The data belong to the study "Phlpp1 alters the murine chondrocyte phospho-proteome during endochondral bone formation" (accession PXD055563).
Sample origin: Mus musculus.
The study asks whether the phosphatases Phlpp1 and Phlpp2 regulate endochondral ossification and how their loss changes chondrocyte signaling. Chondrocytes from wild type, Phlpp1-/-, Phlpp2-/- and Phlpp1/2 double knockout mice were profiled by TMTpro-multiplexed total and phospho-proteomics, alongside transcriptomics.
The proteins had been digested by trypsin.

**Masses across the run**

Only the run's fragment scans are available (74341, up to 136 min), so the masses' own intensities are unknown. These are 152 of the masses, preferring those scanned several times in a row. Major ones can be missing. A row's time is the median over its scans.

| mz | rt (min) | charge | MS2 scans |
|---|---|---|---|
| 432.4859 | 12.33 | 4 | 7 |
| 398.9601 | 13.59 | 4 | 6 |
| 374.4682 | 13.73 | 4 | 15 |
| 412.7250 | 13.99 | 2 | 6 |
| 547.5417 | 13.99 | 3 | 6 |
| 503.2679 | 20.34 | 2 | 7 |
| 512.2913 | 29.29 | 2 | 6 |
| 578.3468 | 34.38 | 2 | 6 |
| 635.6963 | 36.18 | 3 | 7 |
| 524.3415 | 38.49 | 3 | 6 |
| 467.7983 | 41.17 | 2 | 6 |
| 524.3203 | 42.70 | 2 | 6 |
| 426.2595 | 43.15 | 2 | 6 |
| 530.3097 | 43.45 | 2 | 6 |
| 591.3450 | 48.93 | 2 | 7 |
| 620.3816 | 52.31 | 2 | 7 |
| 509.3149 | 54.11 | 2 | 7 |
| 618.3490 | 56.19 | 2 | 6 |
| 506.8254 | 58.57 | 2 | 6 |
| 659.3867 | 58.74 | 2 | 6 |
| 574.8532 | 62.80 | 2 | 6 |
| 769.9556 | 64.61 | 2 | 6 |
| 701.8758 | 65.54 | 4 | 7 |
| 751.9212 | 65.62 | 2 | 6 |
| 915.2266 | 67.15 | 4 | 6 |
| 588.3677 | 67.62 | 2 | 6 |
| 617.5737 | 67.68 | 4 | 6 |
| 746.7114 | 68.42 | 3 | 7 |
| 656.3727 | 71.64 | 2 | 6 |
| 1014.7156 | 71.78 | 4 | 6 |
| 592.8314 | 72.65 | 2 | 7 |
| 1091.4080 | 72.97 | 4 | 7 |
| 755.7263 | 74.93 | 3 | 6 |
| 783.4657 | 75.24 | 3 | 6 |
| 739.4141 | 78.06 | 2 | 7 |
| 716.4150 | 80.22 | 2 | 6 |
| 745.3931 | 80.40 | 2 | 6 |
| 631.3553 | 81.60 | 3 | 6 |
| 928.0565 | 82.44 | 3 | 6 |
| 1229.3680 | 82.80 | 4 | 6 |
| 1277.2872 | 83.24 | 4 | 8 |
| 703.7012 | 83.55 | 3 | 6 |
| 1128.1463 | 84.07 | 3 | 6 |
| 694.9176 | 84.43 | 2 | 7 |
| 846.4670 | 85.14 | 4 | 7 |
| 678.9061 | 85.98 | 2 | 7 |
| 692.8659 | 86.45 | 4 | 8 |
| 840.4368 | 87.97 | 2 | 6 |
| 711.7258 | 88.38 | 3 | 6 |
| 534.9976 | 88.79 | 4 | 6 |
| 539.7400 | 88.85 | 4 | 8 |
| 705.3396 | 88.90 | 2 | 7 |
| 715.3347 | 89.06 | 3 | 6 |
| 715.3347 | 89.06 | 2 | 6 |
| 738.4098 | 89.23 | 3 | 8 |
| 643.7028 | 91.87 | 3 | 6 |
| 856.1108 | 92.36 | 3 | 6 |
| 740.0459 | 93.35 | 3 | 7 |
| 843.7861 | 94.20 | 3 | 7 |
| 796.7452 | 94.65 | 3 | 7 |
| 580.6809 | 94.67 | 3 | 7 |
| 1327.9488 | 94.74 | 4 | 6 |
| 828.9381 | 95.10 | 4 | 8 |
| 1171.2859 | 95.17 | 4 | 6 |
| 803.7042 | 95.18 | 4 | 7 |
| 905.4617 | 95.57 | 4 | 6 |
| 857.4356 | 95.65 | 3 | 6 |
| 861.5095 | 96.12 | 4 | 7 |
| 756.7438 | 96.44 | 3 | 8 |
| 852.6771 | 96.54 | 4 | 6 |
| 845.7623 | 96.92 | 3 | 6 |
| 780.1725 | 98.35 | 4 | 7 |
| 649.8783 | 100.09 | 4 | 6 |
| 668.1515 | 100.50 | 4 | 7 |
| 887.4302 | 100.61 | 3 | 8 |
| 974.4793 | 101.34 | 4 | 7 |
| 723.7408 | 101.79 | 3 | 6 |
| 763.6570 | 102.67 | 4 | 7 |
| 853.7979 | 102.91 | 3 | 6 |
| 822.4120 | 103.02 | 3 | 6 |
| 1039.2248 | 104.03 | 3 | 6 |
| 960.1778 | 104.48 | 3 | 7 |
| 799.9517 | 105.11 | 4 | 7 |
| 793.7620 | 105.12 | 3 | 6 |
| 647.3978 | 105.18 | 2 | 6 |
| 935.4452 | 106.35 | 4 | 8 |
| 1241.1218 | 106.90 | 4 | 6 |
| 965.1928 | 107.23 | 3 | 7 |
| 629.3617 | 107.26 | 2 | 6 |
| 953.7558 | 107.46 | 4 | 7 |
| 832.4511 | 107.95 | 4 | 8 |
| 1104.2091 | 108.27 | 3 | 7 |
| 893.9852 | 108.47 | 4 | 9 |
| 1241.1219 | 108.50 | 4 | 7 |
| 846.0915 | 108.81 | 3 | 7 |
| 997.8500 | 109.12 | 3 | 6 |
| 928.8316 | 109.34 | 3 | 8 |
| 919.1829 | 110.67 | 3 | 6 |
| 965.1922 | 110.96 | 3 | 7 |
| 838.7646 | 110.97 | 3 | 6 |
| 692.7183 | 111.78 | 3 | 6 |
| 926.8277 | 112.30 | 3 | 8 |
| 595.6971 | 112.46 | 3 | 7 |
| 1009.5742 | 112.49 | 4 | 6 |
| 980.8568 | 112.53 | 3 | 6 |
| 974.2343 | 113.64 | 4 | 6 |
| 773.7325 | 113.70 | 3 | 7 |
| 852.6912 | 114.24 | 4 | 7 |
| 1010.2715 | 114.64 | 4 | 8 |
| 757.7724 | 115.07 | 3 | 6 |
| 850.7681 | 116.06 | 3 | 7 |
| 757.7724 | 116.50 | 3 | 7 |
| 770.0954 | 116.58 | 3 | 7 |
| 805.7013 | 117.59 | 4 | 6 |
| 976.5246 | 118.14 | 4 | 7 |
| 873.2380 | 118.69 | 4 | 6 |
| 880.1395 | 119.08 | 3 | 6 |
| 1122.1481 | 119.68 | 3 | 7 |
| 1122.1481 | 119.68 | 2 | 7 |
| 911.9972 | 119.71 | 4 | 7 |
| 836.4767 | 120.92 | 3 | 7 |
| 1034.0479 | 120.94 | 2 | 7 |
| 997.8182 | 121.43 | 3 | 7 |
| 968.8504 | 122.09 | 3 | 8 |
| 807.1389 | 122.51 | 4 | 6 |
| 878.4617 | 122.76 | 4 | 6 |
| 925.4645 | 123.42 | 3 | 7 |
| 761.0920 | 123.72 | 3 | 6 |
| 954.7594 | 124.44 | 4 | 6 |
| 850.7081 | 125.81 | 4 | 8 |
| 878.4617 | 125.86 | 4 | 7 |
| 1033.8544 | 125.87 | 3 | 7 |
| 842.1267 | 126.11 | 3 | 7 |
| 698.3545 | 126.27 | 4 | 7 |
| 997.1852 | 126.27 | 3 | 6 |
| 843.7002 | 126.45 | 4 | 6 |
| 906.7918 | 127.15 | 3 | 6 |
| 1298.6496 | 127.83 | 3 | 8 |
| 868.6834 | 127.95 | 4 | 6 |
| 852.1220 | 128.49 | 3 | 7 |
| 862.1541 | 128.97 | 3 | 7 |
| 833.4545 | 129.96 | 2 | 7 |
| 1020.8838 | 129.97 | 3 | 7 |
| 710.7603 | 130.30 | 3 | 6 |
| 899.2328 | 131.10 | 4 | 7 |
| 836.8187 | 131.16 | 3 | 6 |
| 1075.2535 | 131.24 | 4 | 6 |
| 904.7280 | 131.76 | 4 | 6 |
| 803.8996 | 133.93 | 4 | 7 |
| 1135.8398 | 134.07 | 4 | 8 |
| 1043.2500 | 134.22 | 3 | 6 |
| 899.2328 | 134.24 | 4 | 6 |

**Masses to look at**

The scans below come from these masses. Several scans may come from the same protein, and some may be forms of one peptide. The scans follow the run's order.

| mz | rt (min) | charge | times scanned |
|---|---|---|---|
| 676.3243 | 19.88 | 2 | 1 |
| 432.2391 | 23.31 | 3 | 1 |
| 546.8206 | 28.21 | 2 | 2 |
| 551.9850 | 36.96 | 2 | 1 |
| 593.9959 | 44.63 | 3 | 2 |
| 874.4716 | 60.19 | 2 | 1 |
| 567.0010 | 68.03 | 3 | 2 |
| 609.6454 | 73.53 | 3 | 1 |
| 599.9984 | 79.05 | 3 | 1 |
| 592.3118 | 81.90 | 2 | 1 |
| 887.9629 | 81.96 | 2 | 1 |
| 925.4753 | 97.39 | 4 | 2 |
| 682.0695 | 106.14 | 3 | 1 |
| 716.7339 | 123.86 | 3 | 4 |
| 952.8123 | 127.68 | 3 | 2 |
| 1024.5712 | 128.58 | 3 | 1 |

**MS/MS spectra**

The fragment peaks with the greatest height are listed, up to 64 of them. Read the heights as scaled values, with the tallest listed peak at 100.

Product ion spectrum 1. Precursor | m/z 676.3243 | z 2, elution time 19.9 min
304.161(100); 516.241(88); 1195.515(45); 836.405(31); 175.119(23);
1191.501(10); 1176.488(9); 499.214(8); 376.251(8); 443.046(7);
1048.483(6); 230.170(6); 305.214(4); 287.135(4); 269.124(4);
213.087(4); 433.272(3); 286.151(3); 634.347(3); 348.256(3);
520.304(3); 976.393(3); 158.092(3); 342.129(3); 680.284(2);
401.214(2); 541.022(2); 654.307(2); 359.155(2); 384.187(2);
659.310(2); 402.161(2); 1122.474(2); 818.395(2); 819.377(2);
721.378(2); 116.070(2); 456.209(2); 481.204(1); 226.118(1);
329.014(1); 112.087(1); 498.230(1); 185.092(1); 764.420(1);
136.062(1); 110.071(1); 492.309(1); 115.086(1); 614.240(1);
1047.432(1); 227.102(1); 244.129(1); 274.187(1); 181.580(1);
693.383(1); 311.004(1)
Ion assignments: {"304.161": "y2", "516.241": "y4", "836.405": "b6", "175.119": "y1", "499.214": "y4-NH3", "376.251": "b1", "1048.483": "b8", "305.214": "cleaved tag", "287.135": "y2-NH3", "213.087": "int. DP", "433.272": "b2", "286.151": "y2-H2O", "634.347": "b4", "348.256": "a1", "520.304": "b3", "976.393": "y9", "158.092": "y1-NH3", "342.129": "int. PDE", "402.161": "y3-NH3", "818.395": "b6-H2O", "819.377": "b6-NH3", "721.378": "b5", "112.087": "imm R-NH3", "498.230": "y4-H2O", "185.092": "int. DP-CO", "492.309": "a3", "614.240": "y5-NH3", "693.383": "a5"}
Proposed peptides: {"(tmtpro)-AGSNSDPDER": "very high"}
Source protein: Protein Shroom1 (Shroom1, Q5SX79)

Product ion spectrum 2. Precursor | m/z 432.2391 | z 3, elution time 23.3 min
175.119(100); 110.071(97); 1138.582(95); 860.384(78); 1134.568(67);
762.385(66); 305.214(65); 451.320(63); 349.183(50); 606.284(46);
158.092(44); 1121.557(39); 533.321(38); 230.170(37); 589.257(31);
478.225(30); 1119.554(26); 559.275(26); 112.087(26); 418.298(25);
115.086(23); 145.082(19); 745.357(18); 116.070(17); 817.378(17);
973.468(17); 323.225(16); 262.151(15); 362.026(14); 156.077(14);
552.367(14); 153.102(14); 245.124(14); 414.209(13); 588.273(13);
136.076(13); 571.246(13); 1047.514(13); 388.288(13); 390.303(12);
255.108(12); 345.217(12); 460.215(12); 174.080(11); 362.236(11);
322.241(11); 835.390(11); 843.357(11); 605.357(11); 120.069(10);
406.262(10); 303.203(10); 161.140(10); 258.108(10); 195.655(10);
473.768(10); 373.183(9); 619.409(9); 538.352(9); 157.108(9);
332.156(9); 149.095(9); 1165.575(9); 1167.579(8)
Ion assignments: {"175.119": "y1", "860.384": "y7-NH3", "762.385": "y6", "305.214": "cleaved tag", "349.183": "y3", "606.284": "y5", "158.092": "y1-NH3", "533.321": "b2", "589.257": "y5-NH3", "478.225": "y4", "112.087": "imm R-NH3", "418.298": "b1", "745.357": "y6-NH3", "262.151": "y2", "245.124": "y2-NH3", "414.209": "int. RQE", "588.273": "y5-H2O", "390.303": "a1", "345.217": "b3++", "460.215": "y4-H2O", "473.768": "b5++", "373.183": "y6-NH3++", "157.108": "y1-H2O", "332.156": "y3-NH3"}
Proposed peptides: {"(tmtpro)-IDRQESSR": "very high"}
Source protein: Structural maintenance of chromosomes protein 1A (Smc1a, Q9CU62)

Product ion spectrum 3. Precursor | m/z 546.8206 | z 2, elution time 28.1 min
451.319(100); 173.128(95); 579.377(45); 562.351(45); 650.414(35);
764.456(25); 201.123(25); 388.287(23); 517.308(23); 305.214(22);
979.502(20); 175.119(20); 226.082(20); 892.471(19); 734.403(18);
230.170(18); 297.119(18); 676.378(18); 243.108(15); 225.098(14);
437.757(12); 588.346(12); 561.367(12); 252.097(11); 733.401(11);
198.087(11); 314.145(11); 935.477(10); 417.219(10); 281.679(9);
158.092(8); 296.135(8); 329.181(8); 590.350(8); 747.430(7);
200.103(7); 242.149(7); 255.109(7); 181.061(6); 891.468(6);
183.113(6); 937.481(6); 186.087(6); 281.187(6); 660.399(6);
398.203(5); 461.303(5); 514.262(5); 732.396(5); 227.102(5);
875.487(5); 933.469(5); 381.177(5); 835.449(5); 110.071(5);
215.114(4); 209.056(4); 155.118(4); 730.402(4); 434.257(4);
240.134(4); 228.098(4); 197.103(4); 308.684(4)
Ion assignments: {"451.319": "y1", "173.128": "a2", "579.377": "y2", "562.351": "y2-NH3", "650.414": "y3", "764.456": "y4", "201.123": "b2", "305.214": "cleaved tag", "243.108": "int. QN", "561.367": "y2-H2O", "314.145": "int. QNA", "158.092": "int. NA-CO", "329.181": "b3", "747.430": "y4-NH3", "200.103": "int. AQ", "242.149": "int. LQ", "183.113": "b2-H2O", "186.087": "int. NA", "514.262": "b5", "875.487": "y5-NH3", "215.114": "int. QN-CO"}
Proposed peptides: {"SLQNAQK(tmtpro)": "very high"}
Source protein: Structural maintenance of chromosomes protein 1A (Smc1a, Q9CU62)

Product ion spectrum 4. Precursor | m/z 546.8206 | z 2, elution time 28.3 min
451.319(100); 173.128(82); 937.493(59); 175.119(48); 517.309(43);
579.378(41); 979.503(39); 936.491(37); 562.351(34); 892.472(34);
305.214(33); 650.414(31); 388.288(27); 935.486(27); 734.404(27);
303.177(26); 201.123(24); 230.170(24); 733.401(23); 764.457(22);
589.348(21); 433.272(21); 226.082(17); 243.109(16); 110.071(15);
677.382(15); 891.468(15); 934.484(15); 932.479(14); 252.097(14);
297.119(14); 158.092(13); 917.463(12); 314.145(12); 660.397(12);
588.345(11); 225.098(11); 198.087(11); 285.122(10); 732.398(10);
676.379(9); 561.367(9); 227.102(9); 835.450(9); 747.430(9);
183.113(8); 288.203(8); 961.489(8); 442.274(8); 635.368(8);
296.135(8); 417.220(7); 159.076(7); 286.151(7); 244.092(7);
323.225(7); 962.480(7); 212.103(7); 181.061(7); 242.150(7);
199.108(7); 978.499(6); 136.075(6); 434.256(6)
Same precursor as scan 3 and at about the same time. The peaks in common include scan 3's b2, y1, y2, y3 and y4.
Ion assignments: {"451.319": "y1", "173.128": "a2", "579.378": "y2", "562.351": "y2-NH3", "305.214": "cleaved tag", "650.414": "y3", "201.123": "b2", "764.457": "y4", "314.145": "int. QNA", "561.367": "y2-H2O", "747.430": "y4-NH3", "183.113": "b2-H2O"}
Proposed peptides: {"SLQNAQK(tmtpro)": "very high"}
Source protein: Structural maintenance of chromosomes protein 1A (Smc1a, Q9CU62)

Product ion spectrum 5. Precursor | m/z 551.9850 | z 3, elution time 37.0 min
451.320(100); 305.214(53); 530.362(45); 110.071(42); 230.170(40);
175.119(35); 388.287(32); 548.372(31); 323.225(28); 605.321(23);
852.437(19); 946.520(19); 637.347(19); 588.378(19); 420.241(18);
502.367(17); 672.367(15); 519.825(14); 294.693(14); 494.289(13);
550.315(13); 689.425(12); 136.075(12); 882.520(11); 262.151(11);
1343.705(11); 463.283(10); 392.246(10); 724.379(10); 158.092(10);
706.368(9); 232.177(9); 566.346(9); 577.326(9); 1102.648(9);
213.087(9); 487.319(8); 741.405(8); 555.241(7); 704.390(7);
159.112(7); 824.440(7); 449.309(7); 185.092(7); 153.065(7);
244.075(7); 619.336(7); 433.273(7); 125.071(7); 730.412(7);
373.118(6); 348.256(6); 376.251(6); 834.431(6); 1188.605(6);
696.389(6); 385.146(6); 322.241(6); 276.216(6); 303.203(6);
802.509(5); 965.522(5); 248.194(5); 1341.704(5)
Ion assignments: {"451.320": "y1", "305.214": "cleaved tag", "110.071": "imm H", "852.437": "b6", "637.347": "b4", "588.378": "y2", "294.693": "y2++", "550.315": "b3", "689.425": "y3", "392.246": "b1", "724.379": "b5", "706.368": "b5-H2O", "824.440": "a6", "619.336": "b4-H2O", "834.431": "b6-H2O", "696.389": "a5", "802.509": "y4", "965.522": "b7"}
Proposed peptides: {"(tmtpro)-STGSSQLTHK(tmtpro)": "very high"}
Source protein: Tyrosine-protein kinase BAZ1B (Baz1b, Q9Z277)

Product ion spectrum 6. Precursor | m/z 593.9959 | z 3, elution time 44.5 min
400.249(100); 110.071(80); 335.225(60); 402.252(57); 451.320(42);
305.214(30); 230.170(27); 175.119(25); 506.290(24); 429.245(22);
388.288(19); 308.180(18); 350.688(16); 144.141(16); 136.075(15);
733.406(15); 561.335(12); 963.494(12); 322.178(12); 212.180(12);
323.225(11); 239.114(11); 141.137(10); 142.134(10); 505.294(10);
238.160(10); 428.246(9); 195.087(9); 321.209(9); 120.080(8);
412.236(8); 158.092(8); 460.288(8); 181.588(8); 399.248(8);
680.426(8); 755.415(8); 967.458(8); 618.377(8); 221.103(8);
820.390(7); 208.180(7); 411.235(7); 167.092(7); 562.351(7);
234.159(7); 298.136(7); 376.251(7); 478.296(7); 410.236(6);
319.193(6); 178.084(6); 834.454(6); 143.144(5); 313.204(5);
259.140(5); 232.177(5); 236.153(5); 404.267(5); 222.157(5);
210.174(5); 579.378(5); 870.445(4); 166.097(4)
Ion assignments: {"110.071": "imm H", "451.320": "y1", "305.214": "cleaved tag", "733.406": "b4", "963.494": "b6", "505.294": "b2", "680.426": "y3", "618.377": "b3", "562.351": "y2-NH3", "376.251": "b1", "834.454": "b5", "579.378": "y2"}
Proposed peptides: {"(tmtpro)-AELDTEHTQK(tmtpro)": "very high"}
Source protein: Dysbindin (Dtnbp1, Q91WZ8)

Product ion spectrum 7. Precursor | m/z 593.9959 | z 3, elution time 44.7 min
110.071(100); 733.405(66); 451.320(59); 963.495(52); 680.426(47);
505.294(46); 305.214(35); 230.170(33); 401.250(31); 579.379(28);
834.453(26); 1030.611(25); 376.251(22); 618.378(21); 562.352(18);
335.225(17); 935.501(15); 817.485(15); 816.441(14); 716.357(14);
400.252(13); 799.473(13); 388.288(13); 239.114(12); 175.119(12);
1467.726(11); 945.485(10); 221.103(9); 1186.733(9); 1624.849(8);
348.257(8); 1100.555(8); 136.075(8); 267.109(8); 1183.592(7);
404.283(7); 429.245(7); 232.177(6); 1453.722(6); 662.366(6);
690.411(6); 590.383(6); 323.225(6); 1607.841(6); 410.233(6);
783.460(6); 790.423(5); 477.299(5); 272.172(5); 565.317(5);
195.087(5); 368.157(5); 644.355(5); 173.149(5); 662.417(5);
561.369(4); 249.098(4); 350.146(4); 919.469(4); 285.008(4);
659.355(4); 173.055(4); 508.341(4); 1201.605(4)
Same precursor as scan 6 and at about the same time. Recurring here: scan 6's b2, b3, b4, b5, b6, y1, y2 and y3.
Ion assignments: {"110.071": "imm H", "733.405": "b4", "451.320": "y1", "963.495": "b6", "680.426": "y3", "505.294": "b2", "305.214": "cleaved tag", "579.379": "y2", "834.453": "b5", "376.251": "b1", "618.378": "b3", "562.352": "y2-NH3", "935.501": "a6", "817.485": "y4", "816.441": "b5-H2O", "799.473": "y4-H2O", "239.114": "int. HT", "945.485": "b6-H2O", "221.103": "int. HT-H2O", "348.257": "a1", "1100.555": "b7", "267.109": "int. EH", "1183.592": "b8-H2O", "590.383": "a3", "477.299": "a2", "368.157": "int. TEH", "662.417": "y3-H2O", "561.369": "y2-H2O", "249.098": "int. EH-H2O", "350.146": "int. TEH-H2O", "1201.605": "b8"}
Proposed peptides: {"(tmtpro)-AELDTEHTQK(tmtpro)": "very high"}
Source protein: Dysbindin (Dtnbp1, Q91WZ8)

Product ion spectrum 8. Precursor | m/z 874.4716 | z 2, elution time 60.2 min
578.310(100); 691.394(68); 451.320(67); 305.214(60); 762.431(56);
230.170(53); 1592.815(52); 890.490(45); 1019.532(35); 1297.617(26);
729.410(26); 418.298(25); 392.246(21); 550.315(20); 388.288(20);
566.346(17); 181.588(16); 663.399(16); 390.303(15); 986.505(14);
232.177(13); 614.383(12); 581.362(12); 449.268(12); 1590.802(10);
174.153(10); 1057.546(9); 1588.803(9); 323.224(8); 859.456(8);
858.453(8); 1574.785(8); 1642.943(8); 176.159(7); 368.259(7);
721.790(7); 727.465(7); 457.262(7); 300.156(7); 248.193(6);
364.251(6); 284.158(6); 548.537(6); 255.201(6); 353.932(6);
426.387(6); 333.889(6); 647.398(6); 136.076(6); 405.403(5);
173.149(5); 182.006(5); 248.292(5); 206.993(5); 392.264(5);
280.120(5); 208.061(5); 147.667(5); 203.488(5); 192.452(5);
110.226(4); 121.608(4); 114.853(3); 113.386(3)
Ion assignments: {"578.310": "b3", "691.394": "b4", "451.320": "y1", "305.214": "cleaved tag", "762.431": "b5", "890.490": "b6", "1019.532": "b7", "1297.617": "b9", "729.410": "y3", "392.246": "b1", "550.315": "a3", "566.346": "y2", "663.399": "a4", "986.505": "y5", "449.268": "b2", "1057.546": "y6", "859.456": "y4 isotope", "858.453": "y4", "300.156": "int. GEL", "364.251": "a1", "136.076": "imm Y"}
Proposed peptides: {"(tmtpro)-SGELAQEYDK(tmtpro)": "very high"}
Source protein: Structural maintenance of chromosomes protein 1A (Smc1a, Q9CU62)

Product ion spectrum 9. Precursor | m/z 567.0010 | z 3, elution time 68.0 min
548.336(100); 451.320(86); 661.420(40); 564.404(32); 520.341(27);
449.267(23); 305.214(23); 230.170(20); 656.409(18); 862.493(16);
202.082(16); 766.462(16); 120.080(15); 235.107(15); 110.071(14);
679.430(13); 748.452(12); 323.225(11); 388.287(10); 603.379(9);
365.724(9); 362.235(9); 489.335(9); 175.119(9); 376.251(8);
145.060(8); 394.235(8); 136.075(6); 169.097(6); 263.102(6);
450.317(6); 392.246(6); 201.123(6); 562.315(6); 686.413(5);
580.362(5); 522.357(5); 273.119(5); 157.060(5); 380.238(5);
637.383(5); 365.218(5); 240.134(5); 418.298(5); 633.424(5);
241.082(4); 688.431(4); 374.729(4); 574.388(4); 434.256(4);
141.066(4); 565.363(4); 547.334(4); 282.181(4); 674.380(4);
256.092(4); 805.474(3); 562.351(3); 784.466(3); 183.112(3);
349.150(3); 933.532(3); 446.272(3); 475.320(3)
Ion assignments: {"548.336": "b3", "451.320": "y1", "661.420": "b4", "564.404": "y2", "520.341": "a3", "449.267": "b2", "305.214": "cleaved tag", "862.493": "b7", "202.082": "int. SGG", "766.462": "y4", "679.430": "y3", "748.452": "b5", "145.060": "int. SG", "392.246": "b1", "201.123": "int. IS", "273.119": "int. SGGA", "633.424": "a4", "374.729": "y4-H2O++", "805.474": "b6", "183.112": "int. IS-H2O", "933.532": "b8"}
Proposed peptides: {"(tmtpro)-SGVISGGASDLK(tmtpro)": "very high"}
Source protein: Structural maintenance of chromosomes protein 1A (Smc1a, Q9CU62)

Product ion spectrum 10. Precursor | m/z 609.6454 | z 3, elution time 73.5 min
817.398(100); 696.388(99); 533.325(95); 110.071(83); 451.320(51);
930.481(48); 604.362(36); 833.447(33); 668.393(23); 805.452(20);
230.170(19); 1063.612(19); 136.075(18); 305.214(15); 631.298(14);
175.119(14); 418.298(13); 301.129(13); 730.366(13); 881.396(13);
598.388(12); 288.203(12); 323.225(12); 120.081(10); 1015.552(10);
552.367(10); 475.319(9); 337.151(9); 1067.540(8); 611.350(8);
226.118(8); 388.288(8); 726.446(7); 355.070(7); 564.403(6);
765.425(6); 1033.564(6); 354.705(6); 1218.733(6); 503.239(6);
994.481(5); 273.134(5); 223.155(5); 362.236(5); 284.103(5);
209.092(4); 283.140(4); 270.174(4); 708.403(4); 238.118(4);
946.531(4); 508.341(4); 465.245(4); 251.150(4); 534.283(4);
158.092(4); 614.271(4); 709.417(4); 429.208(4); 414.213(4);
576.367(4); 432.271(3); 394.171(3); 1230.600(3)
Ion assignments: {"817.398": "y7-CH4SO", "696.388": "b3", "533.325": "b2", "110.071": "imm H", "930.481": "y8-CH4SO", "833.447": "b4", "668.393": "a3", "805.452": "a4", "136.075": "imm Y", "305.214": "cleaved tag", "631.298": "y5-CH4SO", "175.119": "y1", "418.298": "b1", "301.129": "int. YH", "730.366": "y6-CH4SO", "881.396": "y7", "1015.552": "b6-H2O", "1067.540": "y9-CH4SO", "1033.564": "b6", "503.239": "y4-CH4SO", "994.481": "y8", "273.134": "int. YH-CO", "223.155": "int. HI-CO", "946.531": "b5", "251.150": "int. HI", "158.092": "y1-NH3", "429.208": "int. SVQN", "414.213": "int. YHI", "1230.600": "y10-CH4SO"}
Proposed peptides: {"(tmtpro)-LDYHISVQNM(ox)MR": "moderate", "(tmtpro)-LDYHISVQNMM(ox)R": "very low"}
Source protein: ATP synthase peripheral stalk subunit b, mitochondrial (Atp5pb, Q9CQQ7)

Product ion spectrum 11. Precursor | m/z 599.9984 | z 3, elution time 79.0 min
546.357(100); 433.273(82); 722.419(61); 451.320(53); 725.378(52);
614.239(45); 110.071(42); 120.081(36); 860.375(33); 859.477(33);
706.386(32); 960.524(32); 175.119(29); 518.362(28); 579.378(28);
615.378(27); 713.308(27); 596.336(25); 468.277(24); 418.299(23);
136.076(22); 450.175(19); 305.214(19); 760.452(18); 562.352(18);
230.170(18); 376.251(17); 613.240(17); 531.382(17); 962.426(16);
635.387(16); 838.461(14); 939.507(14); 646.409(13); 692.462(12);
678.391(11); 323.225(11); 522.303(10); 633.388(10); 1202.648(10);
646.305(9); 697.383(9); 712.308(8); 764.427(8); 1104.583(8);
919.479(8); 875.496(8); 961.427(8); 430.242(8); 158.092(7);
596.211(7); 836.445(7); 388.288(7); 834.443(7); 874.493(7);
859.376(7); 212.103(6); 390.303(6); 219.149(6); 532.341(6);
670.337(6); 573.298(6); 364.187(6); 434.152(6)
Ion assignments: {"722.419": "y6", "725.378": "b3", "110.071": "imm H", "859.477": "y7", "960.524": "y8", "175.119": "y1", "596.336": "b2", "468.277": "b1", "136.076": "imm Y", "305.214": "cleaved tag", "635.387": "y5", "838.461": "b4", "939.507": "b5", "522.303": "y4", "1202.648": "y10", "697.383": "a3", "430.242": "y7++", "158.092": "y1-NH3", "573.298": "b7-H2O++", "364.187": "int. SIY"}
Proposed peptides: {"(tmtpro)-YQEITHSIYLAR": "very high"}
Source protein: Tyrosine-protein kinase BAZ1B (Baz1b, Q9Z277)
Apparently also in the isolation window: (tmtpro)-LLDGGNTEIQK(tmtpro), 3+, precursor 599.35. Ions: y1 451.320, b2 531.382, y2 579.378, b3 646.409, y3 692.462, b5 760.452, b6 874.493, b8 1104.583

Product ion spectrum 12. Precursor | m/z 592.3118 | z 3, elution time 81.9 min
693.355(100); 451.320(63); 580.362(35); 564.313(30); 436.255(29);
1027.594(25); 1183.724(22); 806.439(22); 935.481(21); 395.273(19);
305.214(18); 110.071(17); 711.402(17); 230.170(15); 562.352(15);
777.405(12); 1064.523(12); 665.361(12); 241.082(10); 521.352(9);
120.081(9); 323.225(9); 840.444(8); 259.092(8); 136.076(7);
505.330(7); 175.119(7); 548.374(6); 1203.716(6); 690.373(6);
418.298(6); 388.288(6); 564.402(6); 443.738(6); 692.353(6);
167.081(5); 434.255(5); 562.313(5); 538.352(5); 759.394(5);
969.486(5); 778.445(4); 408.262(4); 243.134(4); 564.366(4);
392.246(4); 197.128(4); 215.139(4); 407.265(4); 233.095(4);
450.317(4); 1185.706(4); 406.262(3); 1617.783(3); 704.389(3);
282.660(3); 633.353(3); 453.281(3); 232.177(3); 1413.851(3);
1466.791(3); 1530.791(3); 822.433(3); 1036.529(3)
Ion assignments: {"693.355": "b3", "451.320": "y1", "580.362": "y2", "564.313": "b2", "436.255": "b1", "806.439": "b4", "935.481": "b5", "305.214": "cleaved tag", "711.402": "y3", "562.352": "y2-H2O", "1064.523": "b6", "665.361": "a3", "241.082": "int. EE-H2O", "840.444": "y4", "259.092": "int. EE", "969.486": "y5", "778.445": "a4", "408.262": "a1", "243.134": "int. EI", "215.139": "int. EI-CO", "822.433": "y4-H2O", "1036.529": "a6"}
Proposed peptides: {"(tmtpro)-MQEIEEMEK(tmtpro)": "very high"}
Source protein: SRSF protein kinase 1 (Srpk1, O70551)

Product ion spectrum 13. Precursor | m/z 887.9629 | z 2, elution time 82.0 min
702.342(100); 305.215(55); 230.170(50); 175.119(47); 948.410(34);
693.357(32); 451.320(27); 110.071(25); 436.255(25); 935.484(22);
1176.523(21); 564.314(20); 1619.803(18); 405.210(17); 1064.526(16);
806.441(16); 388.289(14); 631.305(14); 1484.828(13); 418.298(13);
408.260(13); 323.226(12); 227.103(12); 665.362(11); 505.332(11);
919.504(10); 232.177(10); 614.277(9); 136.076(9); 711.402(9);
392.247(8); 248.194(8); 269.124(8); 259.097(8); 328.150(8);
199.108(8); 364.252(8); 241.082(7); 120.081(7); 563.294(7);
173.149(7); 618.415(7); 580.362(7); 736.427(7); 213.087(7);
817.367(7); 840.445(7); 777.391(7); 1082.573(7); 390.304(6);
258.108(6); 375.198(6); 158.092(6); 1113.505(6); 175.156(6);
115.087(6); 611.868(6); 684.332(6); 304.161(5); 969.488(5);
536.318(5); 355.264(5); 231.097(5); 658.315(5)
Same neutral mass as scan 12, in a different charge state and at about the same time. Shared peaks include that scan's b4, b5, b6, y1, y2, y3, y4 and y5.
Ion assignments: {"305.215": "cleaved tag", "693.357": "b3", "451.320": "y1", "436.255": "b1", "935.484": "b5", "564.314": "b2", "1064.526": "b6", "806.441": "b4", "408.260": "a1", "665.362": "a3", "711.402": "y3", "580.362": "y2", "840.445": "y4", "1082.573": "y6", "969.488": "y5", "536.318": "a2"}
Proposed peptides: {"(tmtpro)-MQEIEEMEK(tmtpro)": "very high"}
Source protein: SRSF protein kinase 1 (Srpk1, O70551)

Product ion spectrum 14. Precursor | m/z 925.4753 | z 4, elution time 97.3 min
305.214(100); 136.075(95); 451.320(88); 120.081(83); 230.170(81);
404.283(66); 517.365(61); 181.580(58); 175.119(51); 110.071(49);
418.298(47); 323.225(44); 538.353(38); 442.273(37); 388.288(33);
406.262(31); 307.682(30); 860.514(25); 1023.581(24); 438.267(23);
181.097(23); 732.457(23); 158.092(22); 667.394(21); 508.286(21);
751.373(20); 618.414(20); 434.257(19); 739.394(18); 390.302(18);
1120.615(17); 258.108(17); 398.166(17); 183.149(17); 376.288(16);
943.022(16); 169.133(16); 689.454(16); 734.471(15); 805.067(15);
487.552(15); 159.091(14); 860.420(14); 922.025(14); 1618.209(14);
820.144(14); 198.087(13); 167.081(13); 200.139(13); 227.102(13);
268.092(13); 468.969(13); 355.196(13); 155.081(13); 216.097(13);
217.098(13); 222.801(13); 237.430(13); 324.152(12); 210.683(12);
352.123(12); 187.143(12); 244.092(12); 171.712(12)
Ion assignments: {"305.214": "cleaved tag", "136.075": "imm Y", "451.320": "y1", "120.081": "imm F", "404.283": "b1", "517.365": "b2", "538.353": "y2", "860.514": "b5", "1023.581": "b6", "732.457": "b4", "667.394": "y3", "618.414": "b3", "376.288": "a1"}
Proposed peptides: {"(tmtpro)-VITNQYNSPTGLYSSENISNFNNAVESK(tmtpro)": "high"}
Source protein: PDZ and LIM domain protein 1 (Pdlim1, O70400)

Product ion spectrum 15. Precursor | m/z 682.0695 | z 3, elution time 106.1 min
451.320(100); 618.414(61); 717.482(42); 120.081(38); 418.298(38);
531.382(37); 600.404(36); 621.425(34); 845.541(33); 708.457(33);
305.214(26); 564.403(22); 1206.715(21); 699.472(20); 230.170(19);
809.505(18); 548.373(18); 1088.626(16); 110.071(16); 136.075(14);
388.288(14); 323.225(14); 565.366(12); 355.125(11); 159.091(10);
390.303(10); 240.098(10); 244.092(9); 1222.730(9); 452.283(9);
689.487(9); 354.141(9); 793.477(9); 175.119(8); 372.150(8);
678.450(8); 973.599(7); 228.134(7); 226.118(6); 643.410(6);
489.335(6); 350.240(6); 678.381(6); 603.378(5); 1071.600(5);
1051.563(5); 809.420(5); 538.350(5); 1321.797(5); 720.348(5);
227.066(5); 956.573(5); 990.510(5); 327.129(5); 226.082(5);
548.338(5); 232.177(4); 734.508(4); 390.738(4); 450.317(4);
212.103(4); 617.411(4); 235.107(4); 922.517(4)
Ion assignments: {"451.320": "y1", "618.414": "b3", "717.482": "b4", "120.081": "imm F", "418.298": "b1", "531.382": "b2", "600.404": "b3-H2O", "621.425": "y3", "845.541": "b5", "708.457": "y4", "305.214": "cleaved tag", "564.403": "y2", "699.472": "b4-H2O", "809.505": "y5", "1088.626": "b7", "390.303": "a1", "244.092": "int. QD", "689.487": "a4", "372.150": "int. QQD", "973.599": "b6", "228.134": "int. VQ", "1071.600": "y7", "956.573": "y6"}
Proposed peptides: {"(tmtpro)-LLSVQQDFTSGLK(tmtpro)": "very high"}
Source protein: Dysbindin (Dtnbp1, Q91WZ8)

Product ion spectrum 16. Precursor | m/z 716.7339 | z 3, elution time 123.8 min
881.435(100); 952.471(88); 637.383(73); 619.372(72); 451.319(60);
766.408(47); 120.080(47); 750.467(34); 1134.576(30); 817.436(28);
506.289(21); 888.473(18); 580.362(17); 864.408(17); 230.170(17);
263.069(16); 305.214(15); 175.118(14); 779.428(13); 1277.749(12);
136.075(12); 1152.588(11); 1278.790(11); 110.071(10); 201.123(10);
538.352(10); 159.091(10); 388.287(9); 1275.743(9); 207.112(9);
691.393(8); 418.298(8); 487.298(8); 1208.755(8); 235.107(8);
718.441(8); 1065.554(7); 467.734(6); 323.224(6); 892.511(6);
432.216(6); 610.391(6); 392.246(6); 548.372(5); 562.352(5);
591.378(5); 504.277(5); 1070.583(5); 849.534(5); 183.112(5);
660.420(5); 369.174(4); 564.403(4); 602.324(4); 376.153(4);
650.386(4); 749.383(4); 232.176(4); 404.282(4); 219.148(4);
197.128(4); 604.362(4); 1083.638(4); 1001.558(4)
Ion assignments: {"881.435": "b5", "952.471": "b6", "637.383": "y3", "619.372": "b3", "451.319": "y1", "766.408": "b4", "120.080": "imm F", "750.467": "y4", "1134.576": "b8-H2O", "817.436": "b5-CH4SO", "506.289": "b2", "888.473": "b6-CH4SO", "580.362": "y2", "864.408": "b5-NH3", "263.069": "int. M(ox)D", "305.214": "cleaved tag", "1152.588": "b8", "201.123": "int. IS", "207.112": "int. SF-CO", "235.107": "int. SF", "1065.554": "b7", "392.246": "b1", "562.352": "y2-H2O", "591.378": "a3", "849.534": "y5", "183.112": "int. IS-H2O", "376.153": "int. LM(ox)D", "749.383": "b4-NH3", "1083.638": "y7", "1001.558": "b7-CH4SO"}
Proposed peptides: {"(tmtpro)-SNLM(ox)DAISFVLGEK(tmtpro)": "very high"}
Source protein: Structural maintenance of chromosomes protein 1A (Smc1a, Q9CU62)

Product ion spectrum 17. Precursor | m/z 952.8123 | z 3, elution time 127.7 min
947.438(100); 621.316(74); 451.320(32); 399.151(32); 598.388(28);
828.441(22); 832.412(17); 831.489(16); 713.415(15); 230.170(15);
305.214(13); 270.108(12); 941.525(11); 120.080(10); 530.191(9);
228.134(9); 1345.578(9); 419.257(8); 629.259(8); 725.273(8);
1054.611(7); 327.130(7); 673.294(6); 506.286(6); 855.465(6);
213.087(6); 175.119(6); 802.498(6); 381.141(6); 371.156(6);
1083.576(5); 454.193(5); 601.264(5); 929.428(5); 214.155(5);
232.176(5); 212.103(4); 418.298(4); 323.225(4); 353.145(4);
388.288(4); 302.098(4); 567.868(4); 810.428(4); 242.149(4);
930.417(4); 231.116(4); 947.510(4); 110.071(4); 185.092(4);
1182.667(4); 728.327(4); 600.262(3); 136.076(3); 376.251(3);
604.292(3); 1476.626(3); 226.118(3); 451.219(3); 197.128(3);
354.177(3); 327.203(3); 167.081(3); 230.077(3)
Ion assignments: {"947.438": "b6", "621.316": "b3", "451.320": "y1", "399.151": "int. PN(deam)GE", "598.388": "y2", "828.441": "y4", "832.412": "b5", "713.415": "y3", "305.214": "cleaved tag", "270.108": "int. PN(deam)G", "941.525": "y5", "120.080": "imm F", "530.191": "int. PN(deam)GEM", "228.134": "int. VQ", "1345.578": "b10", "419.257": "b1", "629.259": "int. PN(deam)GEMV", "1054.611": "y6", "327.130": "int. DPN", "506.286": "b2", "213.087": "int. DP", "929.428": "b6-H2O", "214.155": "int. QL-CO", "212.103": "int. PN", "302.098": "int. N(deam)GE", "810.428": "y4-H2O", "242.149": "int. QL", "930.417": "b6-NH3", "231.116": "int. MV", "185.092": "int. DP-CO", "1182.667": "y7", "604.292": "b3-NH3", "1476.626": "b11", "327.203": "int. VVQ", "230.077": "int. ND"}
Proposed peptides: {"(tmtpro)-NSDPNDPN(deam)GEMVVQLLDDFK(tmtpro)": "high"}
Source protein: SRSF protein kinase 1 (Srpk1, O70551)

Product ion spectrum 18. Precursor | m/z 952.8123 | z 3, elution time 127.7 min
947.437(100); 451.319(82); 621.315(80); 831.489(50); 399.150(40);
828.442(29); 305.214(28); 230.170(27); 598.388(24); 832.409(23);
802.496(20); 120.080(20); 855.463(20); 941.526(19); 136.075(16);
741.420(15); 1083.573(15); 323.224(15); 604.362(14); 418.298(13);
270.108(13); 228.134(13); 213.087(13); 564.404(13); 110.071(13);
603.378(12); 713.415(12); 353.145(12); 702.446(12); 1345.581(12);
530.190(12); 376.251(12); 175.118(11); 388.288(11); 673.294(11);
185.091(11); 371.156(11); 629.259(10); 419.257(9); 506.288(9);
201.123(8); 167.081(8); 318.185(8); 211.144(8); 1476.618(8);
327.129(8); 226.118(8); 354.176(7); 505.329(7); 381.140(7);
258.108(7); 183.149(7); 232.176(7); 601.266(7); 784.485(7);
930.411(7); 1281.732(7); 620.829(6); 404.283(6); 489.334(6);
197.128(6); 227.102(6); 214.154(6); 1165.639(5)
Same precursor as scan 17 and at about the same time. The peaks in common include that scan's b6, b10, b11, y1, y2, y3, y4 and y5.
Ion assignments: {"947.437": "b6", "451.319": "y1", "621.315": "b3", "399.150": "int. PN(deam)GE", "828.442": "y4", "305.214": "cleaved tag", "598.388": "y2", "832.409": "b5", "120.080": "imm F", "941.526": "y5", "270.108": "int. PN(deam)G", "228.134": "int. VQ", "213.087": "int. DP", "713.415": "y3", "1345.581": "b10", "530.190": "int. PN(deam)GEM", "185.091": "int. DP-CO", "629.259": "int. PN(deam)GEMV", "419.257": "b1", "506.288": "b2", "1476.618": "b11", "327.129": "int. DPN", "930.411": "b6-NH3", "1281.732": "y8", "1165.639": "y7-NH3"}
Proposed peptides: {"(tmtpro)-NSDPNDPN(deam)GEMVVQLLDDFK(tmtpro)": "high"}
Source protein: SRSF protein kinase 1 (Srpk1, O70551)

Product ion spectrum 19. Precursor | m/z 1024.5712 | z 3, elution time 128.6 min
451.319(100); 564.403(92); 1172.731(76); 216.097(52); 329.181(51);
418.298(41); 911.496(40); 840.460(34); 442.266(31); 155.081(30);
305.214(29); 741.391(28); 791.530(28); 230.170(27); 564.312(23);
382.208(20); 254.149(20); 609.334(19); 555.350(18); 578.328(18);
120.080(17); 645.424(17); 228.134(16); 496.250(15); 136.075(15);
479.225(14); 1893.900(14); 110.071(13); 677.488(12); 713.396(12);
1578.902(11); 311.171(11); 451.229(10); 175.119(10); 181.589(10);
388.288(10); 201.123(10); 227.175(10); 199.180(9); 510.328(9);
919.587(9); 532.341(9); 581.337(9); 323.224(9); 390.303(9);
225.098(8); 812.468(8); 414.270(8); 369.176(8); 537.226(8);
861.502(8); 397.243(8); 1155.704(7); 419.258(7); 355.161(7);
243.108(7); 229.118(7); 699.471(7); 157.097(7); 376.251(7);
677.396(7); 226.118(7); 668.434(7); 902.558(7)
Ion assignments: {"451.319": "y1", "564.403": "y2", "1172.731": "y8", "216.097": "b2", "329.181": "b3", "442.266": "b4", "155.081": "int. PG", "305.214": "cleaved tag", "791.530": "y4", "382.208": "int. PGVQ", "254.149": "int. GVP", "609.334": "int. PGVQNI", "555.350": "b5", "228.134": "int. NI", "496.250": "int. PGVQN", "677.488": "y3", "311.171": "b3-H2O", "201.123": "int. SI", "227.175": "int. II", "199.180": "int. II-CO", "919.587": "y5", "414.270": "a4", "369.176": "int. DGVP", "1155.704": "y8-NH3", "243.108": "int. QN", "229.118": "int. DL", "157.097": "int. GV", "668.434": "b6", "902.558": "y5-NH3"}
Proposed peptides: {"TNIILLGDSIGDLTMADGVPGVQNILK(tmtpro)": "high"}
Source protein: 7-methylguanosine phosphate-specific 5'-nucleotidase (Nt5c3b, Q3UFY7)

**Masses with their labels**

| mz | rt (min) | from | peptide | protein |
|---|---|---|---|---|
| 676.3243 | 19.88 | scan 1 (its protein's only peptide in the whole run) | (tmtpro)-AGSNSDPDER | Shroom1 (rests on one peptide) |
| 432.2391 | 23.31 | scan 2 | (tmtpro)-IDRQESSR | Smc1a |
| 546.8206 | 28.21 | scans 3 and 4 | SLQNAQK(tmtpro) | Smc1a |
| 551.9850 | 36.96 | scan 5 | (tmtpro)-STGSSQLTHK(tmtpro) | Baz1b |
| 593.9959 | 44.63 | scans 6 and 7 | (tmtpro)-AELDTEHTQK(tmtpro) | Dtnbp1 |
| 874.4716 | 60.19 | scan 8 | (tmtpro)-SGELAQEYDK(tmtpro) | Smc1a |
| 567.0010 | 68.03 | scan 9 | (tmtpro)-SGVISGGASDLK(tmtpro) | Smc1a |
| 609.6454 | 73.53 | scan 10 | (tmtpro)-LDYHISVQNM(ox)MR (site uncertain) | Atp5pb |
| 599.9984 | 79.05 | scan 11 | (tmtpro)-YQEITHSIYLAR | Baz1b |
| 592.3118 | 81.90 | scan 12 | (tmtpro)-MQEIEEMEK(tmtpro) | Srpk1 |
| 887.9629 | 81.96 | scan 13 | (tmtpro)-MQEIEEMEK(tmtpro) | Srpk1 |
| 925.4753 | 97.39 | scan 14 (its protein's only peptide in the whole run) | (tmtpro)-VITNQYNSPTGLYSSENISNFNNAVESK(tmtpro) | Pdlim1 (rests on one peptide) |
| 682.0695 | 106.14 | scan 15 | (tmtpro)-LLSVQQDFTSGLK(tmtpro) | Dtnbp1 |
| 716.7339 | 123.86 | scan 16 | (tmtpro)-SNLM(ox)DAISFVLGEK(tmtpro) | Smc1a |
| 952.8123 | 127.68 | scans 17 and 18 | (tmtpro)-NSDPNDPN(deam)GEMVVQLLDDFK(tmtpro) | Srpk1 |
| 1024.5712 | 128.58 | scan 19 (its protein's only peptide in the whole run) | TNIILLGDSIGDLTMADGVPGVQNILK(tmtpro) | Nt5c3b (rests on one peptide) |

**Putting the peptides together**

- Scans 2, 3, 4, 8, 9 and 16: 5 peptides of Structural maintenance of chromosomes protein 1A (Smc1a, Q9CU62). These scans cover residues 39-52, 161-170, 318-324, 489-496 and 649-660 of its 1233 residues.
- Scans 5 and 11: 2 peptides of Tyrosine-protein kinase BAZ1B (Baz1b, Q9Z277). These scans cover residues 54-63 and 1025-1036 of its 1479 residues.
- Scans 6, 7 and 15: 2 peptides of Dysbindin (Dtnbp1, Q91WZ8). These scans cover residues 9-21 and 171-180 of its 352 residues.
- Scans 12, 13, 17 and 18: 2 peptides of SRSF protein kinase 1 (Srpk1, O70551). These scans cover residues 133-152 and 286-294 of its 648 residues.